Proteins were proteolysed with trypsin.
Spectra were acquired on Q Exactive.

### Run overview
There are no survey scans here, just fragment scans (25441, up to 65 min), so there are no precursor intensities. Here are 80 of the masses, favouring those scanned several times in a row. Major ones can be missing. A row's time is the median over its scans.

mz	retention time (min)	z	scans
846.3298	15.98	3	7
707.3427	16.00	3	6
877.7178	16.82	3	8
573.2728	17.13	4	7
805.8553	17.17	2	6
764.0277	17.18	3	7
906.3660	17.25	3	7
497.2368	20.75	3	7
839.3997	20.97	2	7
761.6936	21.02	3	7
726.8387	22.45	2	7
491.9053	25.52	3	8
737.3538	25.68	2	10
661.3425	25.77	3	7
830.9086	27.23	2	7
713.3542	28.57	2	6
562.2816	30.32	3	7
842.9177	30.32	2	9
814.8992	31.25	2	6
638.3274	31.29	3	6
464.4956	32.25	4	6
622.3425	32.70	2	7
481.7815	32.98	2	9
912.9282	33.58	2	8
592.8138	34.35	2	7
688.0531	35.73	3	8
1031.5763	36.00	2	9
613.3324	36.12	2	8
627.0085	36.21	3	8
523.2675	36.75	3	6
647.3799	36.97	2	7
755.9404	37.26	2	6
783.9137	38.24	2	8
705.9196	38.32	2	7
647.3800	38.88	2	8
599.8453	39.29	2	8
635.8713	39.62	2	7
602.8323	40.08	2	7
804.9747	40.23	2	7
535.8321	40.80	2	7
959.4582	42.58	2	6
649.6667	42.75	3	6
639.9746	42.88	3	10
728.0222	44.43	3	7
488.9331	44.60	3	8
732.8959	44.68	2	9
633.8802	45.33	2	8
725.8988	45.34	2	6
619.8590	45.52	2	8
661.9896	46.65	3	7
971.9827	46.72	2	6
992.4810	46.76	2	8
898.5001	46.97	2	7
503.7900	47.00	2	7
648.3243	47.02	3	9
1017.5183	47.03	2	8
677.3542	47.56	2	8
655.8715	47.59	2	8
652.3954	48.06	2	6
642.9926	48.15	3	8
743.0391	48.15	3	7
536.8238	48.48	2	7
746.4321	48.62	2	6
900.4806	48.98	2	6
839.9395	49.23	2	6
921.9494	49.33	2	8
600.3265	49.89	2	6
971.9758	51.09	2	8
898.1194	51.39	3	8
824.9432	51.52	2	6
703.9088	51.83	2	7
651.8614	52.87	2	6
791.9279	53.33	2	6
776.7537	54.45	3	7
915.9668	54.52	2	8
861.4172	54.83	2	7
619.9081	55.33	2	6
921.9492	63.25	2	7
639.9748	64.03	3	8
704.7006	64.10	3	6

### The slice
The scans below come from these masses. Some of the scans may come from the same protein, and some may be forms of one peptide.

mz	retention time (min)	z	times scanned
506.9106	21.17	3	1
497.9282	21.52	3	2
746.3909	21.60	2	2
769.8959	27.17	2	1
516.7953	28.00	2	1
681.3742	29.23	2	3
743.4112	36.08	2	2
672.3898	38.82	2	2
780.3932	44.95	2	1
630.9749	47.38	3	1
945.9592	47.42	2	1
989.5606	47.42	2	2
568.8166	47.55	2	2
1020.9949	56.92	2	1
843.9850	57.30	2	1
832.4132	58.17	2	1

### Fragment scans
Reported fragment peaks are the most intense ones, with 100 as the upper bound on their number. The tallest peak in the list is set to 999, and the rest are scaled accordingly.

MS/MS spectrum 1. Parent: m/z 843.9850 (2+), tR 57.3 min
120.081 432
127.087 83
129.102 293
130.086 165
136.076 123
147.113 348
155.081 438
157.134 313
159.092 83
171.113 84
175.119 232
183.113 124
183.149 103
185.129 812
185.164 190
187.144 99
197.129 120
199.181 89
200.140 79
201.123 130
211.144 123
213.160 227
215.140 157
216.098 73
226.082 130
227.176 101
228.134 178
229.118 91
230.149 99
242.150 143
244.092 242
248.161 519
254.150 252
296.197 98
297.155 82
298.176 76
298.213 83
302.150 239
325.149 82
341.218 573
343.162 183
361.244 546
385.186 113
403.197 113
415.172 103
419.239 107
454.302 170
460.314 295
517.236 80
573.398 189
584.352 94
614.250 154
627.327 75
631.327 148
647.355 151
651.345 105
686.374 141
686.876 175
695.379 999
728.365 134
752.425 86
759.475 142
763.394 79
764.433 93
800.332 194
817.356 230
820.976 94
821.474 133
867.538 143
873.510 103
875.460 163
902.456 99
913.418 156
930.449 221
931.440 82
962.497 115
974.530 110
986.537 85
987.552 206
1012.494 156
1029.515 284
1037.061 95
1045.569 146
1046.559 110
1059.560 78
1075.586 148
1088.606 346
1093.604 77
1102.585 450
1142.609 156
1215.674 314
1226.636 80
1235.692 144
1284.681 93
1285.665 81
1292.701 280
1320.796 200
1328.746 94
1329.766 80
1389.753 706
Ranked matches:
1. LAIPGFTNNWLVLTK (confidence 0.99)
Peak identities:
120.081  immonium F
129.102  y1-H2O+
130.086  y1-NH3+
147.113  y1+
157.134  a2+
159.092  immonium W
185.129  b2+
230.149  y2-H2O+
248.161  y2+
298.213  b3+
302.150  internal PGF
361.244  y3+
403.197  internal PGFT
415.172  internal NNW
460.314  y4+
573.398  y5+
686.374  y12-H2O++
686.876  y12-NH3++
695.379  y12++
759.475  y6+
873.510  y7+
987.552  y8+
1088.606  y9+
1235.692  y10+
1292.701  y11+
1389.753  y12+

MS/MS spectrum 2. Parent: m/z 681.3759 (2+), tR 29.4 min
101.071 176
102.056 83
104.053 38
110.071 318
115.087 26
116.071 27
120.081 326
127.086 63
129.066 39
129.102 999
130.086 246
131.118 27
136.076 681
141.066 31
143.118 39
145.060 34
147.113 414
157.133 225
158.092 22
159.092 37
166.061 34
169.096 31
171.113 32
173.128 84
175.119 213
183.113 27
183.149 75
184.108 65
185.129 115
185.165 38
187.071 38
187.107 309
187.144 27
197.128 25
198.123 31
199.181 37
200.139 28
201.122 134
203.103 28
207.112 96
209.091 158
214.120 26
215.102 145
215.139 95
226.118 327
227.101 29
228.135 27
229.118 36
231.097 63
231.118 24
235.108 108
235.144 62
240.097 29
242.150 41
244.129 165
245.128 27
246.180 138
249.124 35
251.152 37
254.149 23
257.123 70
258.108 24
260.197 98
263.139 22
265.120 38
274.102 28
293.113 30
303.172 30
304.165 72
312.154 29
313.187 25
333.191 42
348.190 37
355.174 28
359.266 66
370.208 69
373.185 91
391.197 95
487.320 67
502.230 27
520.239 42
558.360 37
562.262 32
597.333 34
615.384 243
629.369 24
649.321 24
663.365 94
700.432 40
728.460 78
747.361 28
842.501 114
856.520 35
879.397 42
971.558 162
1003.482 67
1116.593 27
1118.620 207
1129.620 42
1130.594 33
Ranked matches:
1. DKFENIGAQLVK (confidence 0.99)
Peak identities:
101.071  immonium Q
102.056  immonium E
120.081  immonium F
129.102  y1-H2O+
130.086  y1-NH3+
147.113  y1+
226.118  b2-H2O+
227.101  b2-NH3+
242.150  internal IGA
244.129  b2+
246.180  y2+
257.123  internal GAQ
313.187  internal AQL
359.266  y3+
370.208  internal IGAQ
373.185  b3-H2O+
391.197  b3+
487.320  y4+
502.230  b4-H2O+
520.239  b4+
558.360  y5+
615.384  y6+
728.460  y7+
747.361  b6+
842.501  y8+
971.558  y9+
1003.482  b9+
1118.620  y10+

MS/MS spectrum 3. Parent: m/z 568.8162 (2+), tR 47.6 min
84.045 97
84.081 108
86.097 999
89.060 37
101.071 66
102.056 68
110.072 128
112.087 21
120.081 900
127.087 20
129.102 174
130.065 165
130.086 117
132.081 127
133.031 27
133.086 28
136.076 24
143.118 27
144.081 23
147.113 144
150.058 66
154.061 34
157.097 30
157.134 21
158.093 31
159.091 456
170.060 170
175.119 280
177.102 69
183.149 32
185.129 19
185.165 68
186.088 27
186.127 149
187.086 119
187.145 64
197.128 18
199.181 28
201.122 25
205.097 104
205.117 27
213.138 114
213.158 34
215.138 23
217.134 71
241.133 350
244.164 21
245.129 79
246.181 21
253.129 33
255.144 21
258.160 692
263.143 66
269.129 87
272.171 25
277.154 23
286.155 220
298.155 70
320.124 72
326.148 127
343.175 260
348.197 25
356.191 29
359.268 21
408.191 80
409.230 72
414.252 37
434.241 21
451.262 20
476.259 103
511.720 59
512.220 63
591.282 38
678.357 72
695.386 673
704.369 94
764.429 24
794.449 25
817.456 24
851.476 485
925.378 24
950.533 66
Ranked matches:
1. WVGVPFYLR (confidence 0.99)
Peak identities:
86.097  immonium L/I
112.087  immonium R-NH3
120.081  immonium F
129.102  internal VG-CO
136.076  immonium Y
157.097  internal VG
158.093  y1-NH3+
159.091  immonium W
175.119  y1+
197.128  internal VP
217.134  internal PF-CO
245.129  internal PF
258.160  a2+
277.154  internal YL
286.155  b2+
343.175  b3+
348.197  y5++
408.191  internal PFY
434.241  y3-NH3+
451.262  y3+
678.357  y5-NH3+
695.386  y5+
794.449  y6+
851.476  y7+

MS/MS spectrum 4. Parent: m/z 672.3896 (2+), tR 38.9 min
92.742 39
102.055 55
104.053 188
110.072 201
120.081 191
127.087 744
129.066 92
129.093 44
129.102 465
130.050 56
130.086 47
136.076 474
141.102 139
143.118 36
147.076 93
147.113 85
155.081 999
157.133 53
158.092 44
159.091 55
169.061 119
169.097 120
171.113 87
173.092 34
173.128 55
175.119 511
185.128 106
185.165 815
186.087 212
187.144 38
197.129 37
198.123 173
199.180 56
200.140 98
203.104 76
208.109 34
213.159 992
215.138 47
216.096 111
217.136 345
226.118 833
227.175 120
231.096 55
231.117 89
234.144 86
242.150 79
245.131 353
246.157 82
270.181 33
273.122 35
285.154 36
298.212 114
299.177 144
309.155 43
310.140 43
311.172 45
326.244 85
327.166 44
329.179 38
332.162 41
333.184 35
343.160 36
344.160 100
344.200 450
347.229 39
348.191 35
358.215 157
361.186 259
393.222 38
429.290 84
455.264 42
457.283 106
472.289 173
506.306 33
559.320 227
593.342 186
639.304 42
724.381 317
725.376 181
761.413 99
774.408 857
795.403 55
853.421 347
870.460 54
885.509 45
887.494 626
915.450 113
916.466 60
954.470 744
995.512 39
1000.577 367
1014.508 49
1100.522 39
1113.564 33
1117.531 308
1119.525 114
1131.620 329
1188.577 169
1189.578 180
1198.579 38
Ranked matches:
1. LVMLLTNSPSIR (confidence 0.99)
Peak identities:
104.053  immonium M
158.092  y1-NH3+
175.119  y1+
185.165  a2+
213.159  b2+
311.172  internal LTN-H2O
329.179  internal LTN
344.200  b3+
358.215  internal MLL
429.290  a4+
455.264  y4-NH3+
457.283  b4+
472.289  y4+
559.320  y5+
774.408  y7+
870.460  y8-NH3+
887.494  y8+
1000.577  y9+
1131.620  y10+
Likely co-fragmented peptide: GPAYTEMSLFAR (2+, m/z 671.83): b2+ 155.081, b3+ 226.118, y2+ 246.157, y3+ 393.222, y4+ 506.306, y5+ 593.342, y6+ 724.381, y7+ 853.421, y8+ 954.470, y9+ 1117.531, y10+ 1188.577

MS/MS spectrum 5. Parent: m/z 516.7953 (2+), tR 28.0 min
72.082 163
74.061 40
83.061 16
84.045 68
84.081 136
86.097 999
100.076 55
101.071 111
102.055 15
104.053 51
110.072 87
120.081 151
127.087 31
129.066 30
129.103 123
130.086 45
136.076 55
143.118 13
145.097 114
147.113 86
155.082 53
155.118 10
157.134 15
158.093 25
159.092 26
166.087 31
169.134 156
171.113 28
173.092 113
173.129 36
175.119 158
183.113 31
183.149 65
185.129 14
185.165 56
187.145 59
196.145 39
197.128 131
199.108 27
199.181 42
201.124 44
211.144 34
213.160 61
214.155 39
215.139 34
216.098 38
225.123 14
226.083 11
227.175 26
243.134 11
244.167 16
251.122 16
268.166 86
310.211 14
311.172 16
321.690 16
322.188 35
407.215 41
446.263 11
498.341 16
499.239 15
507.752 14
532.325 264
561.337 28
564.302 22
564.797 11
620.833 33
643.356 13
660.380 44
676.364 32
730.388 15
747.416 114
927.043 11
Ranked matches:
1. ATLSQPLFR (confidence 0.99)
Peak identities:
74.061  immonium T
84.045  immonium Q-NH3
86.097  immonium L/I
101.071  immonium Q
120.081  immonium F
145.097  a2+
155.082  b2-H2O+
158.093  y1-NH3+
173.092  b2+
173.129  internal LS-CO
175.119  y1+
183.113  internal LS-H2O
183.149  internal PL-CO
187.145  internal TL-CO
197.128  internal TL-H2O
201.124  internal LS
211.144  internal PL
215.139  internal TL
216.098  internal SQ
268.166  b3-H2O+
322.188  y2+
532.325  y4+
643.356  y5-NH3+
660.380  y5+
730.388  y6-NH3+
747.416  y6+

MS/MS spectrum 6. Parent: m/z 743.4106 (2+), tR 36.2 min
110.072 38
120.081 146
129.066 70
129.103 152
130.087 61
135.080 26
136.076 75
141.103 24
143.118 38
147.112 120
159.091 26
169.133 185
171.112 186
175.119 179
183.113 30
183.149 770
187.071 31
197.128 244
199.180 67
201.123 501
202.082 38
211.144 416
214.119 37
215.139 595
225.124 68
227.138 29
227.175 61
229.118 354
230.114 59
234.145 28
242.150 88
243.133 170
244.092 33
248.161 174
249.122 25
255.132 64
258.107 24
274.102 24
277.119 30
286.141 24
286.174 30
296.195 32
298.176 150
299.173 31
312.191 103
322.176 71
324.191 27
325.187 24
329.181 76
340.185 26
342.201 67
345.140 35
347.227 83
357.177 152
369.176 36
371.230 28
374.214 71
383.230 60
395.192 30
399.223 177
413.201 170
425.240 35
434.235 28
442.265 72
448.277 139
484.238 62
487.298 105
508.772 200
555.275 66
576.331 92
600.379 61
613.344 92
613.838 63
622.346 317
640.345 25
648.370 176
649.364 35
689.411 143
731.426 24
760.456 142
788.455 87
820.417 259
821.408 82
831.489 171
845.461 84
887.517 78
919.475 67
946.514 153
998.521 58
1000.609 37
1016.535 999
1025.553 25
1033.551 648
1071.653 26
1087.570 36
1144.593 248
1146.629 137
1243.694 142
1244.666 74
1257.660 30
Ranked matches:
1. EIPLSDAALQTVTK (confidence 0.99)
Peak identities:
129.103  y1-H2O+
130.087  y1-NH3+
147.112  y1+
183.113  internal LS-H2O
183.149  internal IP-CO
187.071  internal DA
201.123  internal LS
211.144  internal IP
215.139  a2+
225.124  b2-H2O+
230.114  internal QT
242.150  internal LQ
243.133  b2+
248.161  y2+
258.107  internal DAA
274.102  internal SDA
298.176  internal PLS
312.191  a3+
322.176  b3-H2O+
329.181  internal QTV
340.185  b3+
345.140  internal SDAA
347.227  y3+
413.201  internal PLSD
442.265  internal LQTV
448.277  y4+
484.238  internal PLSDA
508.772  y10-NH3++
555.275  internal PLSDAA
576.331  y5+
613.344  y12-H2O++
613.838  y12-NH3++
622.346  y12++
689.411  y6+
760.456  y7+
831.489  y8+
946.514  y9+
1016.535  y10-NH3+
1033.551  y10+
1146.629  y11+
1243.694  y12+

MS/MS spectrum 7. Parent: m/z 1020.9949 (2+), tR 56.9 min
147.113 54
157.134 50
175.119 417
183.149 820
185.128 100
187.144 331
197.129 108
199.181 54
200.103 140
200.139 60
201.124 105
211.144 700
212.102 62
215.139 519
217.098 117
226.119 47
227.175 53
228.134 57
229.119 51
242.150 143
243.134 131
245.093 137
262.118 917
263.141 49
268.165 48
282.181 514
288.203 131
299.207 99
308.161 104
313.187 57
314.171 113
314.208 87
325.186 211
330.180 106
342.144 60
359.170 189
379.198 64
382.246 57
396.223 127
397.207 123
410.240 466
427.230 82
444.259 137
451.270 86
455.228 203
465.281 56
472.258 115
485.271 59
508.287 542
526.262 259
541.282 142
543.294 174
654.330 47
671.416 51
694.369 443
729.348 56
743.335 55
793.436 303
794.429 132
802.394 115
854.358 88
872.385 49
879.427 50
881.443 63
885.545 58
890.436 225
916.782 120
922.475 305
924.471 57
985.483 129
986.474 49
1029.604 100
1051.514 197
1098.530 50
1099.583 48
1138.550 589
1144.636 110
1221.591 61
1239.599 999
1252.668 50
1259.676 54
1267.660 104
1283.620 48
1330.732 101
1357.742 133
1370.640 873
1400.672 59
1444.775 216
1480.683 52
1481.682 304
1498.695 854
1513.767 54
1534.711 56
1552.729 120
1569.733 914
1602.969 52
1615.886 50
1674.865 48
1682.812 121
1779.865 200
Ranked matches:
1. FNPLAQMTSEEVWGYIR (confidence 0.99)
Peak identities:
157.134  internal LA-CO
175.119  y1+
183.149  internal PL-CO
185.128  internal LA
200.103  internal AQ
201.124  internal EV-CO
211.144  internal PL
212.102  internal NP
229.119  internal EV
245.093  b2-NH3+
262.118  b2+
282.181  internal PLA
288.203  y2+
313.187  internal LAQ
325.186  internal NPL
342.144  b3-NH3+
359.170  b3+
396.223  internal NPLA
410.240  internal PLAQ
444.259  a4+
451.270  y3+
455.228  b4-NH3+
472.258  b4+
508.287  y4+
526.262  y8++
541.282  internal PLAQM
543.294  b5+
654.330  b6-NH3+
694.369  y5+
793.436  y6+
802.394  b7+
881.443  y15-H2O++
890.436  y15++
922.475  y7+
1051.514  y8+
1138.550  y9+
1221.591  y10-H2O+
1239.599  y10+
1370.640  y11+
1480.683  y12-H2O+
1481.682  y12-NH3+
1498.695  y12+
1552.729  y13-NH3+
1569.733  y13+
1682.812  y14+
1779.865  y15+

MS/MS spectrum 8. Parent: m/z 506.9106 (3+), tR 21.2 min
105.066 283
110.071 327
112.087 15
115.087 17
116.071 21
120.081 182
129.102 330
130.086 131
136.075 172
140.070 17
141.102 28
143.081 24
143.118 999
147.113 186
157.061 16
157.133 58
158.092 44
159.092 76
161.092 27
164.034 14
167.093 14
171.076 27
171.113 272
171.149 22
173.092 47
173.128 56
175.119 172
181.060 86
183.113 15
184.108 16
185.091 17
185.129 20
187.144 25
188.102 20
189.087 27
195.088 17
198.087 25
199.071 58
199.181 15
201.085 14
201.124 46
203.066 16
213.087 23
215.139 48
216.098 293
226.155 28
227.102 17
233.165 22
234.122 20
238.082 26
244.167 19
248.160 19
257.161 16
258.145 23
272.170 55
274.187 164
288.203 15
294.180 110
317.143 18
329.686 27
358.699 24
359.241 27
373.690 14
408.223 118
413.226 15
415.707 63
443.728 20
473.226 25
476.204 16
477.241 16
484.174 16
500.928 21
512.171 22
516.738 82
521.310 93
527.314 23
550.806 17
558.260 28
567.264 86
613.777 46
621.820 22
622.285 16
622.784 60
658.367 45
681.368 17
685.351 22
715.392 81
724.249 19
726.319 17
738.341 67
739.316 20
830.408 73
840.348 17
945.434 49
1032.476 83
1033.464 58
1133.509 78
Ranked matches:
1. GLSQTSDDGHLNFK (confidence 0.99)
Peak identities:
110.071  immonium H
120.081  immonium F
129.102  y1-H2O+
130.086  y1-NH3+
143.118  a2+
147.113  y1+
161.092  internal TS-CO
167.093  internal GH-CO
171.076  internal TS-H2O
171.113  b2+
173.128  internal LS-CO
183.113  internal LS-H2O
188.102  internal SQ-CO
189.087  internal TS
195.088  internal GH
198.087  internal SQ-H2O
201.124  internal LS
203.066  internal SD
216.098  internal SQ
258.145  b3+
294.180  y2+
317.143  internal SQT
329.686  y5++
408.223  y3+
415.707  y7++
473.226  y8++
516.738  y9++
521.310  y4+
558.260  y10-H2O++
567.264  y10++
622.285  y11-H2O++
622.784  y11-NH3++
658.367  y5+
715.392  y6+
830.408  y7+
945.434  y8+
1032.476  y9+
1133.509  y10+

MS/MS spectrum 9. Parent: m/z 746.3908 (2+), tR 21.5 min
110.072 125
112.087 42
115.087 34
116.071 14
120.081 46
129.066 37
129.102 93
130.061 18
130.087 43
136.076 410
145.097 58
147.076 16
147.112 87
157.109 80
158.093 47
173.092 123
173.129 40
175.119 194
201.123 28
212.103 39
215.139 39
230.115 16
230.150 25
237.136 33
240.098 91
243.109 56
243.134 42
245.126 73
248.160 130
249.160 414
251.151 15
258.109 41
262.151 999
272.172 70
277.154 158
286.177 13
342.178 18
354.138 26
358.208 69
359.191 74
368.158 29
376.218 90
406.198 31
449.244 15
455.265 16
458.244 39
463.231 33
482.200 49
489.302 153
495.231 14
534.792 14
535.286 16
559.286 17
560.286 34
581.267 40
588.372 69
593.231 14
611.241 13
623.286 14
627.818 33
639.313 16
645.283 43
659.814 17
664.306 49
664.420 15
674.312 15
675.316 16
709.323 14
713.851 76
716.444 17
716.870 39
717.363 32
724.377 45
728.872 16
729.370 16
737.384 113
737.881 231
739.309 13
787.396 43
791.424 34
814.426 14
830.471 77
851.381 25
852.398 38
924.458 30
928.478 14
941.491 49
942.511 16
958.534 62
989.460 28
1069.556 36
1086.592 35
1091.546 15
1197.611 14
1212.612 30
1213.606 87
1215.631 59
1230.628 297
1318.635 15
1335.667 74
Ranked matches:
1. RPFYHLTVTDSR (confidence 0.99)
Peak identities:
110.072  immonium H
112.087  immonium R-NH3
120.081  immonium F
136.076  immonium Y
157.109  y1-H2O+
158.093  y1-NH3+
173.129  internal TV-CO
175.119  y1+
201.123  internal TV
215.139  internal LT
237.136  b2-NH3+
245.126  y2-NH3+
251.151  internal HL
262.151  y2+
449.244  b7-H2O++
458.244  b7++
559.286  y5-H2O+
737.384  precursor-H2O++
737.881  precursor-NH3++
791.424  y7+
814.426  b6+
928.478  y8+
1091.546  y9+
1212.612  b10-H2O+
1213.606  b10-NH3+
1230.628  b10+
1318.635  y11-NH3+
1335.667  y11+

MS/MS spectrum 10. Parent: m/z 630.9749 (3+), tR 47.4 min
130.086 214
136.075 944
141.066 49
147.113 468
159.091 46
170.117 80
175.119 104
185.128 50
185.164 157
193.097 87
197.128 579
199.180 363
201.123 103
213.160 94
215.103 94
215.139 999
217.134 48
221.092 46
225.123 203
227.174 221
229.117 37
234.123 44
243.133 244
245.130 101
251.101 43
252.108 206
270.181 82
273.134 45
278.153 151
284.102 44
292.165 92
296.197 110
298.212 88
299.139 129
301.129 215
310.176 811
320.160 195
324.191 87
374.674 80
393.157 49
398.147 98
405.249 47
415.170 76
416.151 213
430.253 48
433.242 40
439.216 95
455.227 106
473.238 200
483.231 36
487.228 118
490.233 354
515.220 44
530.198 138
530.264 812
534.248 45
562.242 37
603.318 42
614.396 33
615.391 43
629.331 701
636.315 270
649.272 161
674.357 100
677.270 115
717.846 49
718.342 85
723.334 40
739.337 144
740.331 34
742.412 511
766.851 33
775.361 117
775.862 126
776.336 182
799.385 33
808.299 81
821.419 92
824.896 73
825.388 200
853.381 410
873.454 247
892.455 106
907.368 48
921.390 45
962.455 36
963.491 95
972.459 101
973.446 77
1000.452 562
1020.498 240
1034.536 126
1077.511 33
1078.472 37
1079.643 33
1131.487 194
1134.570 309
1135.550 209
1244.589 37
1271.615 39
Ranked matches:
1. ELVDYHNFMLVGYYK (confidence 0.99)
Peak identities:
130.086  y1-NH3+
136.075  immonium Y
147.113  y1+
185.164  internal LV-CO
193.097  internal GY-CO
213.160  internal LV
215.103  internal VD
215.139  a2+
221.092  internal GY
225.123  b2-H2O+
243.133  b2+
245.130  internal ML
252.108  internal HN
270.181  internal LVG
273.134  internal YH-CO
292.165  y2-H2O+
301.129  internal YH
310.176  y2+
320.160  internal VGY
324.191  b3-H2O+
393.157  internal NFM
415.170  internal YHN
433.242  internal LVGY
439.216  b4-H2O+
455.227  y3-H2O+
473.238  y3+
515.220  internal VDYH
530.198  internal DYHN
530.264  y4+
562.242  internal YHNF
629.331  y5+
636.315  y10++
717.846  y11++
718.342  y11++ isotope
739.337  b6-H2O+
742.412  y6+
766.851  y12-NH3++
775.361  y12++
775.862  y12++ isotope
824.896  y13++
853.381  b7-H2O+
873.454  y7+
1000.452  b8-H2O+
1131.487  b9-H2O+
1134.570  y9+
1271.615  y10+

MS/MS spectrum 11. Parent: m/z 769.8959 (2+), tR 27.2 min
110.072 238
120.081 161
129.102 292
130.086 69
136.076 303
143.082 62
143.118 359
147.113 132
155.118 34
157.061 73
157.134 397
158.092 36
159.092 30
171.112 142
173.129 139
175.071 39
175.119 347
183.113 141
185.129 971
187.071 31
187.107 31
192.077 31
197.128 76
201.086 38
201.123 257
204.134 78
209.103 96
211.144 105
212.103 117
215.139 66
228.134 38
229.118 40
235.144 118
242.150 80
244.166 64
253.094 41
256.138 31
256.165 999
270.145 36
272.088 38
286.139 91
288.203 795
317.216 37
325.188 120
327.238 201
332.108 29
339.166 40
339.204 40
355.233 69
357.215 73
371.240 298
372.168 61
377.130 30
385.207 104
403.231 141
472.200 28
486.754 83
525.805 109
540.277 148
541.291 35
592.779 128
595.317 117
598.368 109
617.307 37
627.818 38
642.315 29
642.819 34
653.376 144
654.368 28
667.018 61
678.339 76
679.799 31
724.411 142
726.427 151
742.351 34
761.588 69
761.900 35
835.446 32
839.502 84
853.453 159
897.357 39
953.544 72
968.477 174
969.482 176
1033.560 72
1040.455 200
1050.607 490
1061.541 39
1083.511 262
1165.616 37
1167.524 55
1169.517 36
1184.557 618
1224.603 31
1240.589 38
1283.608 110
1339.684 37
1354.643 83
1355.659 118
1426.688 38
Ranked matches:
1. LAAVTDDEALHDLR (confidence 0.99)
Peak identities:
110.072  immonium H
143.082  internal AA
143.118  internal AV-CO
157.134  a2+
158.092  y1-NH3+
171.112  internal AV
173.129  internal VT-CO
175.119  y1+
183.113  internal VT-H2O
185.129  b2+
201.086  internal EA
201.123  internal VT
229.118  internal DL
242.150  internal AAV
253.094  internal HD
256.165  b3+
288.203  y2+
327.238  a4+
332.108  internal TDD
355.233  b4+
403.231  y3+
592.779  y10++
642.315  y11++
642.819  y11++ isotope
653.376  y5+
724.411  y6+
835.446  y7-H2O+
853.453  y7+
968.477  y8+
969.482  y8+ isotope
1083.511  y9+
1167.524  y10-NH3+
1184.557  y10+
1283.608  y11+

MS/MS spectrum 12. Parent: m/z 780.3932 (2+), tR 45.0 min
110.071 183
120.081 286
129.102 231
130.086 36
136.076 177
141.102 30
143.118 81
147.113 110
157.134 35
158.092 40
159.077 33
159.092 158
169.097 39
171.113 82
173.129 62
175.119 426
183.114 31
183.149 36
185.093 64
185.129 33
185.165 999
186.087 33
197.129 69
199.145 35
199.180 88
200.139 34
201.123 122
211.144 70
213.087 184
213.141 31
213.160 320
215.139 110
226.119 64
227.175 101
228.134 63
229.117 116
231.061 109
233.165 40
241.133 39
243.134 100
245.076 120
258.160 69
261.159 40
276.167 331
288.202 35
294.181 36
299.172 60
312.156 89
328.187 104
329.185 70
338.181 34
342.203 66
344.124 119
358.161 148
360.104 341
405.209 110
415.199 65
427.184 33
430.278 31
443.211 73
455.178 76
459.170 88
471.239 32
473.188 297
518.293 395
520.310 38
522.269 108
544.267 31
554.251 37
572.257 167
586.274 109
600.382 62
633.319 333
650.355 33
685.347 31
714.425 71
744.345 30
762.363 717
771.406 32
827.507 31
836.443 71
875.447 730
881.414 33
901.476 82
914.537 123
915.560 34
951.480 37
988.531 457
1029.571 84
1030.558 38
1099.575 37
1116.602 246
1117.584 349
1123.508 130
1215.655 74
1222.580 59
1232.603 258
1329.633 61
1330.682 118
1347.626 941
Ranked matches:
1. VIDDELLEDIETR (confidence 0.99)
Peak identities:
158.092  y1-NH3+
175.119  y1+
185.165  a2+
199.180  internal LL-CO
201.123  internal ID-CO
213.160  b2+
215.139  internal EL-CO
227.175  internal LL
229.117  internal ID
231.061  internal DD
243.134  internal EL
245.076  internal DE
276.167  y2+
328.187  b3+
358.161  internal DEL
360.104  internal DDE
405.209  y3+
443.211  b4+
473.188  internal IDDE
518.293  y4+
554.251  b5-H2O+
572.257  b5+
633.319  y5+
762.363  y6+
875.447  y7+
988.531  y8+
1232.603  y10+
1347.626  y11+

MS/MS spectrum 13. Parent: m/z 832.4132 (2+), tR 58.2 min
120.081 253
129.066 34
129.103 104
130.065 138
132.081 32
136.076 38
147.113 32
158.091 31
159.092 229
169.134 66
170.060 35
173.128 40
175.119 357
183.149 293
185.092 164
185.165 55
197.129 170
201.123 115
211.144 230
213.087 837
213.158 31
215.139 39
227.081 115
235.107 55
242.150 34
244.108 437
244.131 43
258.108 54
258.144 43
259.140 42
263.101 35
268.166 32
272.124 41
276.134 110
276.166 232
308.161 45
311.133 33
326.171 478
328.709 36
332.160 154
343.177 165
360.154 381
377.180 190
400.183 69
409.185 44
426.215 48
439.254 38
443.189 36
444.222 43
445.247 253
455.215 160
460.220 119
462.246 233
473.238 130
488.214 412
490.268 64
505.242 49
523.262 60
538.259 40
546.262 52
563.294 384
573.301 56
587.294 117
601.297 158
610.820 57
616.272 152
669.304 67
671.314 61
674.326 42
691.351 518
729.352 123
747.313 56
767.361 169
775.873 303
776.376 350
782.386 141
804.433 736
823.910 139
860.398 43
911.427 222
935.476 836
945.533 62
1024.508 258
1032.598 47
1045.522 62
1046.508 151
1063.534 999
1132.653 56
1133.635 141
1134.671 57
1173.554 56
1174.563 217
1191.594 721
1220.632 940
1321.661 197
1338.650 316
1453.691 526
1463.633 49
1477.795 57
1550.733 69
Ranked matches:
1. LPDFQQMLQTWTR (confidence 0.99)
Peak identities:
120.081  immonium F
158.091  y1-NH3+
159.092  immonium W
175.119  y1+
183.149  a2+
185.092  internal PD-CO
211.144  b2+
213.087  internal PD
235.107  internal DF-CO
242.150  internal LQ
259.140  y2-NH3+
263.101  internal DF
276.134  internal FQ
276.166  y2+
308.161  b3-H2O+
326.171  b3+
360.154  internal PDF
445.247  a4+
462.246  y3+
473.238  b4+
488.214  internal PDFQ
523.262  y8-H2O++
546.262  y4-NH3+
563.294  y4+
573.301  a5+
587.294  y9-H2O++
601.297  b5+
616.272  internal PDFQQ
674.326  y5-NH3+
691.351  y5+
729.352  b6+
747.313  internal PDFQQM
767.361  y12-NH3++
775.873  y12++
776.376  y12++ isotope
804.433  y6+
823.910  precursor-NH3++
860.398  b7+
935.476  y7+
1045.522  y8-H2O+
1046.508  y8-NH3+
1063.534  y8+
1174.563  y9-NH3+
1191.594  y9+
1338.650  y10+
1453.691  y11+
1550.733  y12+

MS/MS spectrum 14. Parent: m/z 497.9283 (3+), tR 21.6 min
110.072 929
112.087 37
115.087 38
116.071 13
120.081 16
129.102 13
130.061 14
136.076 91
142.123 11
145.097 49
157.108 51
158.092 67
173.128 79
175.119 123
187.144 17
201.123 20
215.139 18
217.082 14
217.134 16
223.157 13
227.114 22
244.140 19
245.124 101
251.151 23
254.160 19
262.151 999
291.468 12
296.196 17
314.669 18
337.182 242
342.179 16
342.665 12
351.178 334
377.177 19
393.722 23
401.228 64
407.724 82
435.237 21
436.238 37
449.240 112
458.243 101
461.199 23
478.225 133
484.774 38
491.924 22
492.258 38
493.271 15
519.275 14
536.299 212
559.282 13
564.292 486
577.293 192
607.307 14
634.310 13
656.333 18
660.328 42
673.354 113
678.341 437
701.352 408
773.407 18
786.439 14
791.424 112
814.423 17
Same neutral mass as scan 9, at another charge and at about the same time. Recurring here: scan 9's b7++, y1+, y2+ and y7+.
Ranked matches:
1. RPFYHLTVTDSR (confidence 0.99)
Peak identities:
110.072  immonium H
112.087  immonium R-NH3
120.081  immonium F
136.076  immonium Y
157.108  y1-H2O+
158.092  y1-NH3+
173.128  internal TV-CO
175.119  y1+
187.144  internal LT-CO
201.123  internal TV
215.139  internal LT
217.082  internal TD
223.157  internal HL-CO
244.140  y2-H2O+
245.124  y2-NH3+
251.151  internal HL
254.160  b2+
262.151  y2+
342.665  b5-NH3++
351.178  b5++
377.177  y3+
401.228  b3+
407.724  b6++
449.240  b7-H2O++
458.243  b7++
461.199  y4-NH3+
478.225  y4+
491.924  precursor-H2O+++
492.258  precursor-H2O+++ isotope
536.299  a4+
559.282  y5-H2O+
564.292  b4+
577.293  y5+
607.307  b10-NH3++
660.328  y6-H2O+
673.354  a5+
678.341  y6+
701.352  b5+
773.407  y7-H2O+
791.424  y7+

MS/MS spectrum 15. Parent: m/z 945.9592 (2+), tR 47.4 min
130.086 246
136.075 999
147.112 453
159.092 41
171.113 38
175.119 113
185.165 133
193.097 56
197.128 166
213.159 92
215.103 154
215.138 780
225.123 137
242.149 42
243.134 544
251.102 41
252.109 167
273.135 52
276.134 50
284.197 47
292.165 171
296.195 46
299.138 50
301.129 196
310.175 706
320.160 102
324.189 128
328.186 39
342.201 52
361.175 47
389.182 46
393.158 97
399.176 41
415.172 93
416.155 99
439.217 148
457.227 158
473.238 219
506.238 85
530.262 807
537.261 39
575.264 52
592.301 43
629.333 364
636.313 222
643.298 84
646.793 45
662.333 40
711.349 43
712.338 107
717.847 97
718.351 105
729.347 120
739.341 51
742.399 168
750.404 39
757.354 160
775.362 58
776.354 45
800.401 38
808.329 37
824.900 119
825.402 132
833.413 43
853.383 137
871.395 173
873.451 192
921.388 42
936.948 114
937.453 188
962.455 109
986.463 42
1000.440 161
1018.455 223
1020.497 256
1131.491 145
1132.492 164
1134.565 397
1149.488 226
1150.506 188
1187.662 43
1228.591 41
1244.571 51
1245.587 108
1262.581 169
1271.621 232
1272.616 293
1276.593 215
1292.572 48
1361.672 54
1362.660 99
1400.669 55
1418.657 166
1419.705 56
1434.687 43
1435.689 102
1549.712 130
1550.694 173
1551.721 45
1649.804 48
The same neutral mass as scan 10, in a different charge state and at about the same time. The peaks in common include scan 10's y6+, y7+, y9+, y10+, y10++, y11++, y12++ and y13++.
Ranked matches:
1. ELVDYHNFMLVGYYK (confidence 0.99)
Peak identities:
130.086  y1-NH3+
136.075  immonium Y
147.112  y1+
185.165  internal LV-CO
213.159  internal LV
215.103  internal VD
215.138  a2+
225.123  b2-H2O+
243.134  b2+
252.109  internal HN
273.135  internal YH-CO
292.165  y2-H2O+
301.129  internal YH
310.175  y2+
320.160  internal VGY
324.189  b3-H2O+
328.186  internal LVD
342.201  b3+
393.158  internal NFM
399.176  internal HNF
415.172  internal YHN
416.155  internal DYH
439.217  b4-H2O+
457.227  b4+
473.238  y3+
530.262  y4+
575.264  b9++
629.333  y5+
636.313  y10++
717.847  y11++
718.351  y11++ isotope
739.341  b6-H2O+
742.399  y6+
757.354  b6+
775.362  y12++
824.900  y13++
825.402  y13++ isotope
853.383  b7-H2O+
871.395  b7+
873.451  y7+
936.948  precursor-H2O++
937.453  precursor-NH3++
1000.440  b8-H2O+
1018.455  b8+
1131.491  b9-H2O+
1132.492  b9-NH3+
1134.565  y9+
1149.488  b9+
1244.571  b10-H2O+
1262.581  b10+
1271.621  y10+
1272.616  y10+ isotope
1361.672  b11+
1400.669  b12-H2O+
1418.657  b12+
1434.687  y11+
1549.712  y12+

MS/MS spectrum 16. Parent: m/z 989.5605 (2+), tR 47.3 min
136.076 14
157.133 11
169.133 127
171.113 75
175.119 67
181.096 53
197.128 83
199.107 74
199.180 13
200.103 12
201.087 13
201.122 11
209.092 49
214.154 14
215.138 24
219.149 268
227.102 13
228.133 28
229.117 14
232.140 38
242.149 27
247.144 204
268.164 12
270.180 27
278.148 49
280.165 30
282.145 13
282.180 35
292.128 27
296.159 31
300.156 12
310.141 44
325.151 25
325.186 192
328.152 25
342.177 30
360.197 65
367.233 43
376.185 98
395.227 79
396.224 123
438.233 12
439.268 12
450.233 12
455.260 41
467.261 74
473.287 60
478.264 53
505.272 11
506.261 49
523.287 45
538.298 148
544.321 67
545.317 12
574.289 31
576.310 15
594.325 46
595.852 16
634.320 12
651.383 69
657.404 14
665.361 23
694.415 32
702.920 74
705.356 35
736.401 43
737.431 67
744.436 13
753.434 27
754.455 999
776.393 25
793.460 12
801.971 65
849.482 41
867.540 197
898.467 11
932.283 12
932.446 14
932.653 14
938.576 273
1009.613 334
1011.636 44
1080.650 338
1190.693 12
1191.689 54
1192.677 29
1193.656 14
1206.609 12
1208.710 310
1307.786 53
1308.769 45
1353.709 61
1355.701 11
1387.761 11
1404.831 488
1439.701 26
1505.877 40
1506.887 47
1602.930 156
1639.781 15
Ranked matches:
1. FVEPTPVQAAAIPLALQGR (confidence 0.99)
Peak identities:
169.133  internal PV-CO
171.113  internal PT-CO
175.119  y1+
181.096  internal PT-H2O
197.128  internal PV
199.107  internal PT
200.103  internal QA
201.122  internal VE-CO
209.092  internal EP-H2O
214.154  internal LQ-CO
219.149  a2+
227.102  internal EP
228.133  internal VQ
229.117  internal VE
232.140  y2+
242.149  internal LQ
247.144  b2+
278.148  internal PTP-H2O
282.180  internal AIP
296.159  internal PTP
310.141  internal EPT-H2O
325.186  internal PVQ
328.152  internal EPT
342.177  internal QAAA
360.197  y3+
376.185  b3+
395.227  internal PTPV
396.224  internal PVQA
467.261  internal PVQAA
473.287  y4+
523.287  internal PTPVQ
538.298  internal PVQAAA
544.321  y5+
574.289  b5+
594.325  internal PTPVQA
657.404  y6+
702.920  y14++
737.431  y7-NH3+
744.436  y15-H2O++
754.455  y7+
793.460  y16-NH3++
801.971  y16++
867.540  y8+
898.467  b8+
938.576  y9+
1009.613  y10+
1080.650  y11+
1191.689  y12-NH3+
1208.710  y12+
1307.786  y13+
1404.831  y14+
1505.877  y15+
1506.887  y15+ isotope
1602.930  y16+

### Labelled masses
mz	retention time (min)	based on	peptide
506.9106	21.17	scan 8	GLSQTSDDGHLNFK
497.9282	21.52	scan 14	RPFYHLTVTDSR
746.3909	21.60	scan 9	RPFYHLTVTDSR
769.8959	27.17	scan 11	LAAVTDDEALHDLR
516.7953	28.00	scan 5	ATLSQPLFR
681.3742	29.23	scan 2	DKFENIGAQLVK
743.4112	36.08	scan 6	EIPLSDAALQTVTK
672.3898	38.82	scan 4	LVMLLTNSPSIR
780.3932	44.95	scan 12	VIDDELLEDIETR
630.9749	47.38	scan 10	ELVDYHNFMLVGYYK
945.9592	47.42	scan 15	ELVDYHNFMLVGYYK
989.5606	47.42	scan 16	FVEPTPVQAAAIPLALQGR
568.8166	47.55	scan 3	WVGVPFYLR
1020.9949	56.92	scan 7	FNPLAQMTSEEVWGYIR
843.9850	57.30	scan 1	LAIPGFTNNWLVLTK
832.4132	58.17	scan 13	LPDFQQMLQTWTR